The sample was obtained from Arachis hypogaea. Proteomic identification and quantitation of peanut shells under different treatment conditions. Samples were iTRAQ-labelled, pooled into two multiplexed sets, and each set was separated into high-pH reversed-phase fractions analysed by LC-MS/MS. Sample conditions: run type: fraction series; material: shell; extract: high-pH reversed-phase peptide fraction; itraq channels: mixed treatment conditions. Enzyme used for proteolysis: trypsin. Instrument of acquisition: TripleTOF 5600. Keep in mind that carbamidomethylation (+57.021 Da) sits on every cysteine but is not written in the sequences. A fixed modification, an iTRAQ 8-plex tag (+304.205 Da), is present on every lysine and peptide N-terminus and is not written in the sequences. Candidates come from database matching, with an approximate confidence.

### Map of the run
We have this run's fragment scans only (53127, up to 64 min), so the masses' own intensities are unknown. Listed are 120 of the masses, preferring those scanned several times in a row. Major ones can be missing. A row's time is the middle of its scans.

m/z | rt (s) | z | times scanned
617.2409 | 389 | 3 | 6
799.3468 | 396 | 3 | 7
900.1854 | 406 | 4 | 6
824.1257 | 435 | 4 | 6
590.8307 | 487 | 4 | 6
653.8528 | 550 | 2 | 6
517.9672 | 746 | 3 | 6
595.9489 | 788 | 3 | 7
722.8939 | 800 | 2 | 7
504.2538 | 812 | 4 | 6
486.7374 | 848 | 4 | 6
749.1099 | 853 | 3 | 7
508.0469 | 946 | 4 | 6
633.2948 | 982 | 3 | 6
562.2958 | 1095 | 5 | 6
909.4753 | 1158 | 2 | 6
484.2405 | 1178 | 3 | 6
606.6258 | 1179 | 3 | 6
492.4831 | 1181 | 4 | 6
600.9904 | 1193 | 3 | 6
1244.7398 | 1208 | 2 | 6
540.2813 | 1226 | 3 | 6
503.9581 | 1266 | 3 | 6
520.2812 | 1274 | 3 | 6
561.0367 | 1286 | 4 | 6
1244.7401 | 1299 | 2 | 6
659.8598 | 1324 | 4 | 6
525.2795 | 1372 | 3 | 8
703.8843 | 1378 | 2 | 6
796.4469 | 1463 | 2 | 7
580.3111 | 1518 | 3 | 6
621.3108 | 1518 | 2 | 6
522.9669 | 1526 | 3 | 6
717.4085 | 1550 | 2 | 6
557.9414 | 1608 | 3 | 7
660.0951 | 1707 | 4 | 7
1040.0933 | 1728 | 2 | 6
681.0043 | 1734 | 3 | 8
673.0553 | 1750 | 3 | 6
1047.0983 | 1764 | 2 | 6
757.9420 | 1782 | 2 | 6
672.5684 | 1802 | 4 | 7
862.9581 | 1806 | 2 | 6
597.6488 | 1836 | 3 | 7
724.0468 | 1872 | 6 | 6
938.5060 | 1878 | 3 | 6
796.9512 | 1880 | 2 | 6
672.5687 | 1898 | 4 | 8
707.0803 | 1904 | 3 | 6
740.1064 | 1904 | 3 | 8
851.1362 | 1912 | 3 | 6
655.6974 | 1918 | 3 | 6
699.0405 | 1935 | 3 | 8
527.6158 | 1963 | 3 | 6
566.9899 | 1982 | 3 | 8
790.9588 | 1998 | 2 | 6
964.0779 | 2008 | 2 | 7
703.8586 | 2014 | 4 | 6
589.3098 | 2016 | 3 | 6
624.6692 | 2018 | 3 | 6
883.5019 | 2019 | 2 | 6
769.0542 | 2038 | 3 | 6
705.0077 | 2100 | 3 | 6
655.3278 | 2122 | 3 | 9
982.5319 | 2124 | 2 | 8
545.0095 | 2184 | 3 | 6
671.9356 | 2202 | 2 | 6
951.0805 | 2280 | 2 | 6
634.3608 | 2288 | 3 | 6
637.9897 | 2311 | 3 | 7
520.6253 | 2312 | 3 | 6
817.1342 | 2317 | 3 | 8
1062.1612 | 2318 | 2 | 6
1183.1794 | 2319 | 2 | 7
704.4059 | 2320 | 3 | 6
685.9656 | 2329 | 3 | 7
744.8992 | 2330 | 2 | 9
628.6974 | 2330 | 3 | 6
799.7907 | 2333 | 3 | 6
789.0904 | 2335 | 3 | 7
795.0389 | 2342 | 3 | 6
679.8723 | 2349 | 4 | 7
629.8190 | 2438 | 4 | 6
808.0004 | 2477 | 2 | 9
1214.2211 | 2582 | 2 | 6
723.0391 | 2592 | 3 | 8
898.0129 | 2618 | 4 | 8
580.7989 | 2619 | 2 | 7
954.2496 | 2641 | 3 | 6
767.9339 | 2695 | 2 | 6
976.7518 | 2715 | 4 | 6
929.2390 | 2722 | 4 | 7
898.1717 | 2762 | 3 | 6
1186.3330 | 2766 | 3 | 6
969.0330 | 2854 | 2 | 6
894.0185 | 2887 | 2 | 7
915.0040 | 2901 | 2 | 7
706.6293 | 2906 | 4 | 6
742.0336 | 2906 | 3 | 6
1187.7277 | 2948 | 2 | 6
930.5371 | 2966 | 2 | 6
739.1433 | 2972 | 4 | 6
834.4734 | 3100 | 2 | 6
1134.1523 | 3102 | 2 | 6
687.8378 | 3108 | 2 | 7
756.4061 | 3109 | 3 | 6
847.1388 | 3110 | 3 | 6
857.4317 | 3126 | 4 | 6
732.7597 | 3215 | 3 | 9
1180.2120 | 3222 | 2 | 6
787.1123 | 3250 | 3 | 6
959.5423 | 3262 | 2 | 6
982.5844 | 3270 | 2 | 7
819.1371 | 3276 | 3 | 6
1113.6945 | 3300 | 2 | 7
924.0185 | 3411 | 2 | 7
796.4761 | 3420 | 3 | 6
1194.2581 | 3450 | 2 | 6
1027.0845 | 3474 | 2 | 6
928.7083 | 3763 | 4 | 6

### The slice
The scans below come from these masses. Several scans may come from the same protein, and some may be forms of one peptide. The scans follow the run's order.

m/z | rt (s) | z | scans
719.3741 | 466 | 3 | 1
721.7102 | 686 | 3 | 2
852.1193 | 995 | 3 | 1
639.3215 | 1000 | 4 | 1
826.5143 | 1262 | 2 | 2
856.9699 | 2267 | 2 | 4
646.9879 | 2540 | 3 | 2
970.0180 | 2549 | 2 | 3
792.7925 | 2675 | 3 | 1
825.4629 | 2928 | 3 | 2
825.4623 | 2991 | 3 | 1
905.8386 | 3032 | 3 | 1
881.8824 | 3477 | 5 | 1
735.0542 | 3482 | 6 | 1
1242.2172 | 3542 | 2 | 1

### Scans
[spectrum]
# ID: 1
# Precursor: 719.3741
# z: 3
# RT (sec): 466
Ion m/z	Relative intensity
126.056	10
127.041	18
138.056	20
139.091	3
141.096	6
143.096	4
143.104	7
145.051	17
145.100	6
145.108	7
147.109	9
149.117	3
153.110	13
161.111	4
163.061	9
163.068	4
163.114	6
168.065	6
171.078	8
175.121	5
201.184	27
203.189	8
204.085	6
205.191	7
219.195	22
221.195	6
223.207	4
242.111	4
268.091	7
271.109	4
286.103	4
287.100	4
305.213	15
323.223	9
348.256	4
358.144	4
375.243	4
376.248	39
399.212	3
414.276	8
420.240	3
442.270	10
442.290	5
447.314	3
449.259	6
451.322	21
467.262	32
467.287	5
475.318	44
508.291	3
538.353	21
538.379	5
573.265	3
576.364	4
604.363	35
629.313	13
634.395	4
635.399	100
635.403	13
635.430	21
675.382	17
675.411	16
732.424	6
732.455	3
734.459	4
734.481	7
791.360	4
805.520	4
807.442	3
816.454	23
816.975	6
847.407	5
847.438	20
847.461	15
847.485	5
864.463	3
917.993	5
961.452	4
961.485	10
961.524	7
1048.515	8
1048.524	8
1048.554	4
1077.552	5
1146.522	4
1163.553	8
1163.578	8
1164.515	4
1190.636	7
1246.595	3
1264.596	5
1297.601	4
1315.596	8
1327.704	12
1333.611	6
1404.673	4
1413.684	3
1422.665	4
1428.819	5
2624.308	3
Top hit: AVEAGDNSDTSAVPSK (confidence 0.99)
Annotation: 287.100 = int GDN, 305.213 = whole tag, 348.256 = a_1, 376.248 = b_1, 451.322 = y_1, 475.318 = b_2, 538.353 = y_2, 576.364 = a_3, 604.363 = b_3, 635.403 = y_3, 675.411 = b_4, 732.424 = b_5, 734.481 = y_4, 805.520 = y_5, 847.438 = b_6, 961.485 = b_7, 1048.524 = b_8, 1146.522 = b_9-NH3, 1163.553 = b_9, 1246.595 = b_10-H2O, 1264.596 = b_10, 1333.611 = b_11-H2O, 1404.673 = b_12-H2O, 1422.665 = b_12

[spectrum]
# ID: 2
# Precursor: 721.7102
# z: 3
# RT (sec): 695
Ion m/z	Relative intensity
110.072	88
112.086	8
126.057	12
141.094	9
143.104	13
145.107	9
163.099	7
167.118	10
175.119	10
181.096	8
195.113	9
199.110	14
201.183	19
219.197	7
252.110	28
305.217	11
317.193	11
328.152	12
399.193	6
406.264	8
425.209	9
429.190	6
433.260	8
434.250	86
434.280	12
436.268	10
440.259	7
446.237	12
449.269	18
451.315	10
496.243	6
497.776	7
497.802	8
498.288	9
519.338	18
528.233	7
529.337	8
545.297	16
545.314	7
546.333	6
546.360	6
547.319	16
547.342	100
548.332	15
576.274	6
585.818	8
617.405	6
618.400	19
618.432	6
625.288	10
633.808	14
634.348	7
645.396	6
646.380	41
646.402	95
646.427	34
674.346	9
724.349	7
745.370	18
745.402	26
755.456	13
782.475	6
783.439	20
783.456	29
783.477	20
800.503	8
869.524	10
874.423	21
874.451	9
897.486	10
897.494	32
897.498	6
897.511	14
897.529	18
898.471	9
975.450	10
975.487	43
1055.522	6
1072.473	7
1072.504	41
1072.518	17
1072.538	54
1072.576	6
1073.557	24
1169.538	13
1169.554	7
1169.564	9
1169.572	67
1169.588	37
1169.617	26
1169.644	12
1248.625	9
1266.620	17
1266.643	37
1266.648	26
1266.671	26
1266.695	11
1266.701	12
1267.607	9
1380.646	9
Top hit: ELVHNPPPTEAEVEAAR (confidence 0.99)
Annotation: 110.072 = immonium H, 112.086 = immonium R-NH3, 167.118 = int PP-CO, 175.119 = y_1, 195.113 = int PP, 252.110 = int HN, 317.193 = y_3, 328.152 = int PTE, 406.264 = a_1, 434.250 = b_1, 440.259 = b_5-H2O++, 446.237 = y_4, 496.243 = int PPTEA, 497.776 = b_6++, 519.338 = a_2, 528.233 = int PTEAE, 529.337 = b_2-H2O, 545.297 = y_5, 547.342 = b_2, 633.808 = y_12++, 646.402 = b_3, 674.346 = y_6, 745.370 = y_7, 745.402 = b_11++, 783.477 = b_4, 874.423 = y_8, 897.511 = b_5, 975.487 = y_9, 1072.518 = y_10, 1169.572 = y_11, 1248.625 = y_12-H2O, 1266.643 = y_12

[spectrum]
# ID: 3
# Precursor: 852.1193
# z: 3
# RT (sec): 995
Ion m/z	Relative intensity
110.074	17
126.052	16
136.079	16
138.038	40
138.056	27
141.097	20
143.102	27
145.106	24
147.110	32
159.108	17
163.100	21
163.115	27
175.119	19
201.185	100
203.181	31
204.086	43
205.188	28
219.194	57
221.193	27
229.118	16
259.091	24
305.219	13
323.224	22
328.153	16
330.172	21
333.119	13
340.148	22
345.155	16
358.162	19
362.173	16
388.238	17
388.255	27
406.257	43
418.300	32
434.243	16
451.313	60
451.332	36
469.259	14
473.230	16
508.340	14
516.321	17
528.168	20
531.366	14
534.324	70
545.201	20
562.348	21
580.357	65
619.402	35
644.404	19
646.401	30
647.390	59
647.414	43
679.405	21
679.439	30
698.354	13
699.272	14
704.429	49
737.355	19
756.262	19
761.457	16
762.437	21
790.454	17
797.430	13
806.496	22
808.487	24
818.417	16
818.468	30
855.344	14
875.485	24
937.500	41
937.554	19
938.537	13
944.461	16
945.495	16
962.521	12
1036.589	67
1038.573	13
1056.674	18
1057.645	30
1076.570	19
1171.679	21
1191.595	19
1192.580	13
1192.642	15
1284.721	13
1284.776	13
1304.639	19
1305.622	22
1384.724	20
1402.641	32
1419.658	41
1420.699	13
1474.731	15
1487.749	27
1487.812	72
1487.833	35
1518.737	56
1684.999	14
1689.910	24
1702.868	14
Top hit: TQLGGGGSNDNNVVEEVEK (confidence 0.99)
Annotation: 340.148 = int VEE-H2O, 358.162 = int VEE, 406.257 = b_1, 451.313 = y_1, 469.259 = y_5++, 534.324 = b_2, 562.348 = y_2-H2O, 580.357 = y_2, 619.402 = a_3, 647.414 = b_3, 679.439 = y_3, 704.429 = b_4, 761.457 = b_5, 790.454 = y_4-H2O, 808.487 = y_4, 818.468 = b_6, 875.485 = b_7, 937.500 = y_5, 945.495 = b_8-NH3, 962.521 = b_8, 1036.589 = y_6, 1076.570 = b_9, 1191.595 = b_10, 1305.622 = b_11, 1402.641 = b_12-NH3, 1419.658 = b_12, 1518.737 = b_13

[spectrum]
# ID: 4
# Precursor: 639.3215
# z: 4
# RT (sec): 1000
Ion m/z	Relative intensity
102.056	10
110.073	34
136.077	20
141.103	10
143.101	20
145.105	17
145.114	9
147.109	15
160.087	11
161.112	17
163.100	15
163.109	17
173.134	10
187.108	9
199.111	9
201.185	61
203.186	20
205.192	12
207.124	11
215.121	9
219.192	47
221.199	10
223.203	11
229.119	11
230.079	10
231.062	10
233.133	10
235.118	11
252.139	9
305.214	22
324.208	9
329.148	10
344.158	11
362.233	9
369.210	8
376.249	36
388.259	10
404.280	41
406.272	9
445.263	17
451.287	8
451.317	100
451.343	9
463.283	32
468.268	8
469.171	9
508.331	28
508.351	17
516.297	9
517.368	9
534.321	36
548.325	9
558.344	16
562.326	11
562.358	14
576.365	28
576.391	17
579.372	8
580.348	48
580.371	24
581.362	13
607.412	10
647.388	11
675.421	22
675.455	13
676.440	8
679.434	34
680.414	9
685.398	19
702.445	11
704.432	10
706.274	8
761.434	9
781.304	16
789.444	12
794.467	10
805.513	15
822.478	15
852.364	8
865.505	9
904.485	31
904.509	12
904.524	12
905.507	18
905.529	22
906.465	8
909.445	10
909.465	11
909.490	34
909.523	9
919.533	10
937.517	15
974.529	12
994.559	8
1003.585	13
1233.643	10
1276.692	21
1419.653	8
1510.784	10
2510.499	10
The same neutral mass as scan 3, at another charge and at about the same time. The peaks in common include that scan's b_2, b_4, b_12, y_1, y_2, y_3 and y_5.
Top hit: TQLGGGGSNDNNVVEEVEK (confidence 0.90)
Annotation: 102.056 = immonium E, 305.214 = whole tag, 451.317 = y_1, 534.321 = b_2, 562.358 = y_2-H2O, 580.371 = y_2, 679.434 = y_3, 704.432 = b_4, 761.434 = b_5, 937.517 = y_5, 1419.653 = b_12

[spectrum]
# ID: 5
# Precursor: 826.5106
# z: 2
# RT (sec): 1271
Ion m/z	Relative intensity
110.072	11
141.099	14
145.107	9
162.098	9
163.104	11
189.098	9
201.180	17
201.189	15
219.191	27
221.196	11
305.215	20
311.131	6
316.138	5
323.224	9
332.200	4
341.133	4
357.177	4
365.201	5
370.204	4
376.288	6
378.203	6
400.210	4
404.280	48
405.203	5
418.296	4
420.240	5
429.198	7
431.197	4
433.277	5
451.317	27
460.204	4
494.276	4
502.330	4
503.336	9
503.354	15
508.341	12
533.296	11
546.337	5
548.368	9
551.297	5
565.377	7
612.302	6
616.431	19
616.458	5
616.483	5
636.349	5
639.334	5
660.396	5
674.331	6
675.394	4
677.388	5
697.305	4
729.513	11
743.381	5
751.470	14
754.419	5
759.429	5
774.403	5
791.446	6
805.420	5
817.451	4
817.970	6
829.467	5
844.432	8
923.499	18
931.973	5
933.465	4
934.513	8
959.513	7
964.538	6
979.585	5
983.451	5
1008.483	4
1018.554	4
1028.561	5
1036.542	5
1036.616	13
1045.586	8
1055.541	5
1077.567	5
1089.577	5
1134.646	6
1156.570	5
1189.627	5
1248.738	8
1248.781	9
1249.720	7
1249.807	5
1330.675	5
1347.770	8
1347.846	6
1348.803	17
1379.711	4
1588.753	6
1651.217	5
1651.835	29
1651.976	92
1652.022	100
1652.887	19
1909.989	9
Top hit: VVLIGDSGVGK (confidence 0.70); alternatively VIVLGDSGVGK (confidence 0.15); alternatively something unlisted (confidence 0.15)
Annotation for the leading candidate: 376.288 = a_1, 404.280 = b_1, 451.317 = y_1, 503.354 = b_2, 508.341 = y_2, 616.431 = b_3, 729.513 = b_4, 751.470 = y_5, 923.499 = y_7, 1248.738 = y_10, 1652.022 = parent

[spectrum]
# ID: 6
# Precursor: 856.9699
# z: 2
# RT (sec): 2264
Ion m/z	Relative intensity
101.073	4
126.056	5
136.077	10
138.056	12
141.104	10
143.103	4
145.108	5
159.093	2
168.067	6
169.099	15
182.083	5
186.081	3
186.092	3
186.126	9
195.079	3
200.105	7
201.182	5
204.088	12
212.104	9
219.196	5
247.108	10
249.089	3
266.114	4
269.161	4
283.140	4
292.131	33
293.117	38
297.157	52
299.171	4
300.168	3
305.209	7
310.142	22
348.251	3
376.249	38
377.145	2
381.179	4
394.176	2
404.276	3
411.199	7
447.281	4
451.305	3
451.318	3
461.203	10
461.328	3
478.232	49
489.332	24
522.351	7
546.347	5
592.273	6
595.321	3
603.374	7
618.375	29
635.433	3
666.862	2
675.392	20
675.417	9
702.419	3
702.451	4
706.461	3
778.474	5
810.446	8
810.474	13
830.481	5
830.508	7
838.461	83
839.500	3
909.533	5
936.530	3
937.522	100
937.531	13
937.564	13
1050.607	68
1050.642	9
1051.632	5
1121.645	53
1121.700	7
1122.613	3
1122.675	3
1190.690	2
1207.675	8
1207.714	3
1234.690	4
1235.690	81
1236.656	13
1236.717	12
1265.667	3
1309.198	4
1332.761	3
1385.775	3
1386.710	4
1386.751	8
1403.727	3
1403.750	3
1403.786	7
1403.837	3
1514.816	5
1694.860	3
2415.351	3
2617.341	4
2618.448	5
Top hit: AIEGYVLANPAQY (confidence 0.99)
Annotation: 136.077 = immonium Y, 182.083 = y_1, 212.104 = int NP, 283.140 = int ANP, 292.131 = y_2-H2O, 293.117 = y_2-NH3, 297.157 = int PAQ, 299.171 = int LAN, 310.142 = y_2, 348.251 = a_1, 376.249 = b_1, 381.179 = y_3, 411.199 = int NPAQ, 461.203 = y_4-NH3, 478.232 = y_4, 489.332 = b_2, 592.273 = y_5, 618.375 = b_3, 675.392 = b_4, 838.461 = b_5, 909.533 = a_6, 937.531 = b_6, 1050.607 = b_7, 1121.645 = b_8, 1235.690 = b_9, 1332.761 = b_10, 1385.775 = b_11-H2O, 1386.751 = b_11-NH3, 1403.786 = b_11, 1514.816 = b_12-NH3

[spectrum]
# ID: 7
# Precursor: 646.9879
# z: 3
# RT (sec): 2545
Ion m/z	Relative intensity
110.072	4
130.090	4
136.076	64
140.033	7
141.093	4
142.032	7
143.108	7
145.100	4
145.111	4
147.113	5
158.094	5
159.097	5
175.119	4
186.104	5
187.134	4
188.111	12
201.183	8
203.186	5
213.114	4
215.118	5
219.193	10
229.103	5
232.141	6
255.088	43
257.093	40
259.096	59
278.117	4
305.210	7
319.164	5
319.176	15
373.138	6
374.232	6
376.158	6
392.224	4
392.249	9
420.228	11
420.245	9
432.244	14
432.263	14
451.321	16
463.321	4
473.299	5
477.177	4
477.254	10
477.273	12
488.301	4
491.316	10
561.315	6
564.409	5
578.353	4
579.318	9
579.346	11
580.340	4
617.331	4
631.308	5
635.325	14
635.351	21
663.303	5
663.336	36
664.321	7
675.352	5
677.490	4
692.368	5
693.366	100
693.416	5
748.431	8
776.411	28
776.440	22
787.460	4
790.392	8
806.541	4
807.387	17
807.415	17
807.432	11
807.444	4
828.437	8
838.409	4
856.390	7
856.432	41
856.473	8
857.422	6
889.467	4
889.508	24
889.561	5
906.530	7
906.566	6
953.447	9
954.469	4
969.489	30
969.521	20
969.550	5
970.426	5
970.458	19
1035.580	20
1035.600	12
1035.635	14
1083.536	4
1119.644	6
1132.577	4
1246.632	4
Top hit: SVSDYLYNNFLSGR (confidence 0.99)
Annotation: 136.076 = immonium Y, 158.094 = y_1-NH3, 175.119 = y_1, 232.141 = y_2, 319.176 = y_3, 392.249 = b_1, 432.263 = y_4, 463.321 = a_2, 473.299 = b_2-H2O, 491.316 = b_2, 561.315 = y_5-H2O, 578.353 = b_3, 579.318 = y_5, 675.352 = b_4-H2O, 693.366 = b_4, 790.392 = y_7-NH3, 807.415 = y_7, 828.437 = a_5, 838.409 = b_5-H2O, 856.432 = b_5, 953.447 = y_8-NH3, 969.521 = b_6, 970.458 = y_8, 1132.577 = b_7, 1246.632 = b_8

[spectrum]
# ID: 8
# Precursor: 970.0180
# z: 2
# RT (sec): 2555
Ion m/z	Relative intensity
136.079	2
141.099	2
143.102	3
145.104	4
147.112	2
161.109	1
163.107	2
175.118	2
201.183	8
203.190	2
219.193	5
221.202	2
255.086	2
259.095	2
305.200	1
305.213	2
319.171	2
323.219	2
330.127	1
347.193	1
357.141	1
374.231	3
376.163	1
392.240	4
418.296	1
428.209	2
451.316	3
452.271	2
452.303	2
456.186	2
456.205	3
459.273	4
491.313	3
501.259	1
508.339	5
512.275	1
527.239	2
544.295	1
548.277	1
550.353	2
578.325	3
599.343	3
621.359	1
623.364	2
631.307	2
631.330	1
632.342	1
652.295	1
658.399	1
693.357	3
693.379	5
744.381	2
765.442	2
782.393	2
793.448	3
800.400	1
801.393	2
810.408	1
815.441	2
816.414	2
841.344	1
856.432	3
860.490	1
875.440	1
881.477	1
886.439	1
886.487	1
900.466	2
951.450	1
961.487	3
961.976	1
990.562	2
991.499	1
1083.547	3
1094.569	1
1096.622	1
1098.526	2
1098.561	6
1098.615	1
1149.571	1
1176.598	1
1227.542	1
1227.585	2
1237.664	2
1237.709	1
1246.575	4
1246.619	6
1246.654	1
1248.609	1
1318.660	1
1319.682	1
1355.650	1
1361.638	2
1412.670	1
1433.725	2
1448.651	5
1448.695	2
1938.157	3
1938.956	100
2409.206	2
The same neutral mass as scan 7, in a different charge state and at about the same time. Shared peaks include scan 7's b_1, b_2, b_4, b_5, b_8, y_1 and y_3.
Top hit: SVSDYLYNNFLSGR (confidence 0.90)
Annotation: 175.118 = y_1, 305.213 = whole tag, 319.171 = y_3, 392.240 = b_1, 491.313 = b_2, 550.353 = a_3, 693.357 = y_6, 693.379 = b_4, 856.432 = b_5, 961.487 = parent-NH3++, 1083.547 = y_9, 1246.619 = b_8, 1361.638 = y_11, 1448.695 = y_12

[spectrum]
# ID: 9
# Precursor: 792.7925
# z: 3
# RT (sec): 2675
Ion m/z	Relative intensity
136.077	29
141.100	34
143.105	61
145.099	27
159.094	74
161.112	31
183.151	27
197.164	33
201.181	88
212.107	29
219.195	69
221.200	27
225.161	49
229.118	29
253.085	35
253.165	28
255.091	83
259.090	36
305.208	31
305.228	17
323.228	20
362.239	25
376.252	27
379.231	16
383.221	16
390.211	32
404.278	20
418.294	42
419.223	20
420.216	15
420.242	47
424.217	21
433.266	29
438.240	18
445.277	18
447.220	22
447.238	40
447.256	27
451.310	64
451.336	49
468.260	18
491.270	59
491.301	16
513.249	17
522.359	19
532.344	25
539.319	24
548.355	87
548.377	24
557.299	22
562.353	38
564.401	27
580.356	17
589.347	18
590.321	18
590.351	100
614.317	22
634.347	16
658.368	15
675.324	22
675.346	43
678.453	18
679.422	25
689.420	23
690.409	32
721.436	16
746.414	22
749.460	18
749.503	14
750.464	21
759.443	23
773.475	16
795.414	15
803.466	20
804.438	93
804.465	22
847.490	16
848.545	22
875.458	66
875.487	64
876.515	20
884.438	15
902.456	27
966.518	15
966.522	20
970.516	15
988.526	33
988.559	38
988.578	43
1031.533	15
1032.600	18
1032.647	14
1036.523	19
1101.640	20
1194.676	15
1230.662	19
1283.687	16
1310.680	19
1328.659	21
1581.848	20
Top hit: DAVVDALLENPSVANLK (confidence 0.99)
Annotation: 420.242 = b_1, 451.310 = y_1, 491.270 = b_2, 562.353 = a_3, 564.401 = y_2, 590.351 = b_3, 678.453 = y_3, 689.420 = b_4, 804.438 = b_5, 848.545 = y_5, 875.487 = b_6, 988.559 = b_7, 1032.647 = y_7, 1101.640 = b_8

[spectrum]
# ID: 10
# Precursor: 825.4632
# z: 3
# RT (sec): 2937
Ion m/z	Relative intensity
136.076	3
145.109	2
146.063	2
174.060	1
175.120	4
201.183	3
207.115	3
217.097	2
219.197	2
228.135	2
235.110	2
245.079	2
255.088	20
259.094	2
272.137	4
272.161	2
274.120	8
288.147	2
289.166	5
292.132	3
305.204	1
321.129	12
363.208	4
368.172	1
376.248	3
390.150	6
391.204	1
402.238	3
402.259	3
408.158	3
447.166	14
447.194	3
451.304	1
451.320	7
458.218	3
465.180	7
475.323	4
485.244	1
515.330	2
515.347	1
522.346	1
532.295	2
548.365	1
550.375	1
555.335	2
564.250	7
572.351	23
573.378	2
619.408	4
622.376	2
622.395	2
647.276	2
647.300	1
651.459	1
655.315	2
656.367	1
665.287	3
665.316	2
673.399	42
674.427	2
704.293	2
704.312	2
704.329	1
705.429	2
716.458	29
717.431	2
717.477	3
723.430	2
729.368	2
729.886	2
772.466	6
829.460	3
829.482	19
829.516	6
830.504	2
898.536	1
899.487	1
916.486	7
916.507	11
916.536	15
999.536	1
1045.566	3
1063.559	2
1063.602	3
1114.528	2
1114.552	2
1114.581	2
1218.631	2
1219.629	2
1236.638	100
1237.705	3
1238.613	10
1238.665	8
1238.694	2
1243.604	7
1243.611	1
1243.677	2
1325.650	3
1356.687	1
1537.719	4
Top hit: AVFTFEDEITSTLPPAK (confidence 0.90)
Annotation: 376.248 = b_1, 451.320 = y_1, 475.323 = b_2, 522.346 = y_2, 619.408 = y_3, 622.395 = b_3, 705.429 = b_4-H2O, 716.458 = y_4, 723.430 = b_4, 999.536 = b_6, 1114.581 = b_7, 1243.611 = b_8, 1356.687 = b_9

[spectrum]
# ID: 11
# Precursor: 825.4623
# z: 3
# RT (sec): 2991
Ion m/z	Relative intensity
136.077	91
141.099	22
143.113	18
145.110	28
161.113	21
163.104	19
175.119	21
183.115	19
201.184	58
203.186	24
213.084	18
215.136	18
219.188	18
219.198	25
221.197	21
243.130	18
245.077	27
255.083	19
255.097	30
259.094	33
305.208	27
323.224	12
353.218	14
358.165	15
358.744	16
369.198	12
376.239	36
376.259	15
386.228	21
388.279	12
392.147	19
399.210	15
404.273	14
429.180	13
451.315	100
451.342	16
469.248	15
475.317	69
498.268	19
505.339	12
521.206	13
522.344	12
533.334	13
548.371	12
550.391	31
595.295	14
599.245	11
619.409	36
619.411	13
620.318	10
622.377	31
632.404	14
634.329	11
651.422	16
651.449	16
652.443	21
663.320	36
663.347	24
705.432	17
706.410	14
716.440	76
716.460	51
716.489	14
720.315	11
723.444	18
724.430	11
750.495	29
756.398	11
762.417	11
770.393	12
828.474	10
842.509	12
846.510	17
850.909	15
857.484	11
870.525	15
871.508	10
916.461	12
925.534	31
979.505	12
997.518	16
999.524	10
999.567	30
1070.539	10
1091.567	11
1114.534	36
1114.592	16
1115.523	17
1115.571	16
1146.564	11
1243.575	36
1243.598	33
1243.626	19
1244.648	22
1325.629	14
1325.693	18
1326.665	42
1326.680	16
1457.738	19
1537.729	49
Same precursor as scan 10. Recurring here: scan 10's b_2, b_4, b_7, b_8, y_1, y_3 and y_4.
Top hit: AVFTFEDEITSTLPPAK (confidence 0.99)
Annotation: 451.315 = y_1, 475.317 = b_2, 619.409 = y_3, 622.377 = b_3, 705.432 = b_4-H2O, 716.460 = y_4, 723.444 = b_4, 1114.592 = b_7, 1243.626 = b_8, 1457.738 = b_10

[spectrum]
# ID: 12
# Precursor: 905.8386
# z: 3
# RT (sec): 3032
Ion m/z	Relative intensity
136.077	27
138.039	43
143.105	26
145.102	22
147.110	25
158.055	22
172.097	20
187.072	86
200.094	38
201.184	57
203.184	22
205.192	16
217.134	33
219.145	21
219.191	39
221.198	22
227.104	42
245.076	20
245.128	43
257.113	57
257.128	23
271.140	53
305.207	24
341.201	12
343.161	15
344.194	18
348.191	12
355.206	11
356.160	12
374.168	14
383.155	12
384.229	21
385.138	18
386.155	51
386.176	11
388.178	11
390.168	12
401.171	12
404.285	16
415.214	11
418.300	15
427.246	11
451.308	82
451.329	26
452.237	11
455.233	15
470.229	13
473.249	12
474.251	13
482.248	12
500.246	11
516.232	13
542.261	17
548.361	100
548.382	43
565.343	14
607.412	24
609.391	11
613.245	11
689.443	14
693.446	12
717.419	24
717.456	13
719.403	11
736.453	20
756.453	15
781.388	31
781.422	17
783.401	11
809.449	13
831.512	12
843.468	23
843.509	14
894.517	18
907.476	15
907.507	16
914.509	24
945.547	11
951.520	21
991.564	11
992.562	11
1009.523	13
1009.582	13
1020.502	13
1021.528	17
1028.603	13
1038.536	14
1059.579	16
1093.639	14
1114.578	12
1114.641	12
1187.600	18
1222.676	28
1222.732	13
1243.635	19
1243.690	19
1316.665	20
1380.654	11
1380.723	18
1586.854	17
Top hit: M[+15.9949]LSEIGSVENIPEFIEGVK (confidence 0.90)
Annotation: 451.329 = y_1, 565.343 = b_2, 607.412 = y_3, 717.419 = b_4-CH4SO, 736.453 = y_4, 781.422 = b_4, 831.512 = y_5-H2O, 951.520 = b_6, 1038.536 = b_7, 1222.676 = y_8, 1380.723 = b_10

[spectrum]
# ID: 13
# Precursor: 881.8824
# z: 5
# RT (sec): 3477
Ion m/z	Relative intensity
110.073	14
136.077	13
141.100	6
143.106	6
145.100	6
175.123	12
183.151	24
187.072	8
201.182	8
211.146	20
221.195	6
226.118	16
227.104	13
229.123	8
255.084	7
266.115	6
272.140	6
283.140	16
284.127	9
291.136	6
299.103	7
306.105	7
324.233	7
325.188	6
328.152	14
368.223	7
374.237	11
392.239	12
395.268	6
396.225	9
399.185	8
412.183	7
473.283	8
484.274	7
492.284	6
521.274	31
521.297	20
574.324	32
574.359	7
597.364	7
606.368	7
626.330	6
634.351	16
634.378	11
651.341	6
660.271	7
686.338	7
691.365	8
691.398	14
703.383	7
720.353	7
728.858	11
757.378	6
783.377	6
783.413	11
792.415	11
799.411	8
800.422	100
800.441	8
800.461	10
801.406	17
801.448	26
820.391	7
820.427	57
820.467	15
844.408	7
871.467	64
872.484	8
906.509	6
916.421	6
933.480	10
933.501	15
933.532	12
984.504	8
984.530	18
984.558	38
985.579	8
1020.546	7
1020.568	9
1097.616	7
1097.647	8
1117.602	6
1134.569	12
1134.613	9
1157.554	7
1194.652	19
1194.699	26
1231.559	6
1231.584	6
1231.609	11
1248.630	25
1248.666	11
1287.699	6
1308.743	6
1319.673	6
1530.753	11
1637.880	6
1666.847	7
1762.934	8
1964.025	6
Top hit: SELGELSNNPQGLLLEAIHSAGYSGALANPLLAPETALNR (confidence 0.90)
Annotation: 110.073 = immonium H, 136.077 = immonium Y, 183.151 = int PL-CO, 187.072 = int GE, 211.146 = int PL, 226.118 = int PQ, 227.104 = int PE, 272.140 = y_2-NH3, 283.140 = int PQG, 325.188 = int NPL, 328.152 = int PET, 392.239 = b_1, 395.268 = int PLLA, 396.225 = int PQGL, 473.283 = y_4, 521.297 = b_2, 574.324 = y_5, 606.368 = a_3, 634.378 = b_3, 686.338 = y_6-NH3, 691.398 = b_4, 703.383 = y_6, 783.413 = y_7-NH3, 800.422 = y_7, 820.427 = b_5, 871.467 = y_8, 933.532 = b_6, 984.558 = y_9, 1020.546 = b_7, 1097.616 = y_10, 1134.613 = b_8, 1194.699 = y_11, 1231.609 = b_9-NH3, 1248.630 = b_9, 1308.743 = y_12, 1530.753 = b_12

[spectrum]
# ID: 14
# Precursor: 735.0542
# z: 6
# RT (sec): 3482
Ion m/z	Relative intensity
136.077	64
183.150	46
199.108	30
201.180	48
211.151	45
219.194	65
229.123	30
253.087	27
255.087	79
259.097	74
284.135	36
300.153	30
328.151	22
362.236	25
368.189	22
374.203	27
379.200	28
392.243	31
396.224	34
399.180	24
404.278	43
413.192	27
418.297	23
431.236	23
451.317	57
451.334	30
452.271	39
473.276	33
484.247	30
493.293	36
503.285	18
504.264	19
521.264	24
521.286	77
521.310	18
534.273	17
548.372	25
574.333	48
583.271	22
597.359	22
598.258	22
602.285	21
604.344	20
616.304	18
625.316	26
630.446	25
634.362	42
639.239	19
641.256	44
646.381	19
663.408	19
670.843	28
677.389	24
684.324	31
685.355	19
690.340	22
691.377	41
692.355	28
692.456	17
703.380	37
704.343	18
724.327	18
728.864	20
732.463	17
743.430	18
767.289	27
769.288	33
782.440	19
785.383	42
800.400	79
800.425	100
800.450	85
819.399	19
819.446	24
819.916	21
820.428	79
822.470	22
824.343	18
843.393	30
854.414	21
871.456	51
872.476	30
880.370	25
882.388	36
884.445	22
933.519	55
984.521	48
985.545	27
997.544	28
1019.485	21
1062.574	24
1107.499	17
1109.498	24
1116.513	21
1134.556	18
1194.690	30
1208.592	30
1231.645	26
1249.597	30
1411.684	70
The same neutral mass as scan 13, at another charge and at about the same time. The peaks in common include that scan's b_5, b_6, y_4, y_5, y_6, y_7, y_8 and y_11.
Top hit: SELGELSNNPQGLLLEAIHSAGYSGALANPLLAPETALNR (confidence 0.90)
Annotation: 136.077 = immonium Y, 300.153 = int ELG, 328.151 = int PET, 392.243 = b_1, 396.224 = int PQGL, 473.276 = y_4, 493.293 = a_2, 503.285 = b_2-H2O, 521.286 = b_2, 574.333 = y_5, 634.362 = b_3, 685.355 = y_6-H2O, 703.380 = y_6, 782.440 = y_15++, 800.425 = y_7, 820.428 = b_5, 871.456 = y_8, 933.519 = b_6, 1194.690 = y_11

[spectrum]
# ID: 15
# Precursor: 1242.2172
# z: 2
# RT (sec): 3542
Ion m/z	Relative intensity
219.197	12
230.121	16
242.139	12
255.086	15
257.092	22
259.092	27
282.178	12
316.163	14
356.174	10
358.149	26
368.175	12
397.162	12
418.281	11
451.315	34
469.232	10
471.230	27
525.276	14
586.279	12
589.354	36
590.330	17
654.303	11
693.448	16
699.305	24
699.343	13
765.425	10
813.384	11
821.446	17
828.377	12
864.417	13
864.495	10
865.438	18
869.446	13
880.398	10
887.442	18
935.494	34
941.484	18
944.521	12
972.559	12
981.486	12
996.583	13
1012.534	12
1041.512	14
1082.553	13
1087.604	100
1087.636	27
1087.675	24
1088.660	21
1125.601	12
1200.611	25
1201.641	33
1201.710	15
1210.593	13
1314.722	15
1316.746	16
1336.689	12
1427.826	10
Top hit: none found

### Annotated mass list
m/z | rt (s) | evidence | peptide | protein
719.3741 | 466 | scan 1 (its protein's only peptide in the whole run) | AVEAGDNSDTSAVPSK | Ras-related protein (A0A445BY48) (rests on one peptide)
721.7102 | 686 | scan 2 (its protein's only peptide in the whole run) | ELVHNPPPTEAEVEAAR | asparagine--tRNA ligase (A0A444YZE4) (rests on one peptide)
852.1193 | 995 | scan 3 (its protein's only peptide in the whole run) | TQLGGGGSNDNNVVEEVEK | RNA helicase (A0A444ZM60) (rests on one peptide)
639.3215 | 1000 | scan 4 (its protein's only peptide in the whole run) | TQLGGGGSNDNNVVEEVEK | RNA helicase (A0A444ZM60) (rests on one peptide)
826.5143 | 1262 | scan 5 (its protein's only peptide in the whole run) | VVLIGDSGVGK (uncertain) | Ras-related protein (A0A444ZC49), if the peptide is right (rests on one peptide)
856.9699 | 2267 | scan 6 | AIEGYVLANPAQY | Bet v I/Major latex protein domain-containing protein (A0A445AWB9)
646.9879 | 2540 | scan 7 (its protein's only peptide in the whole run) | SVSDYLYNNFLSGR | chitinase (A0A445BDJ4) (rests on one peptide)
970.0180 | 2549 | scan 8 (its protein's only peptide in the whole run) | SVSDYLYNNFLSGR | chitinase (A0A445BDJ4) (rests on one peptide)
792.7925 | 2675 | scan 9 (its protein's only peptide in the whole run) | DAVVDALLENPSVANLK | Myosin-1-3 N-terminal SH3 domain-containing protein (A0A445DZJ0) (rests on one peptide)
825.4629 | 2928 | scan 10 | AVFTFEDEITSTLPPAK | Bet v I/Major latex protein domain-containing protein (A0A445AWB9)
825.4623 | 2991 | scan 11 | AVFTFEDEITSTLPPAK | Bet v I/Major latex protein domain-containing protein (A0A445AWB9)
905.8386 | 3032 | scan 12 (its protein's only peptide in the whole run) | M[+15.9949]LSEIGSVENIPEFIEGVK | Citrate synthase (A0A445C3L9) (rests on one peptide)
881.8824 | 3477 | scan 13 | SELGELSNNPQGLLLEAIHSAGYSGALANPLLAPETALNR | Complex III subunit II (A0A444XCR7)
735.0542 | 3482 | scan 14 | SELGELSNNPQGLLLEAIHSAGYSGALANPLLAPETALNR | Complex III subunit II (A0A444XCR7)
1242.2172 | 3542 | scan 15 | unlabelled | -

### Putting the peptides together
- Scans 6, 10 and 11: 2 peptides of Bet v I/Major latex protein domain-containing protein (Ahy_B01g055429, A0A445AWB9). These scans cover residues 2-18 and 241-253 of its 253 residues.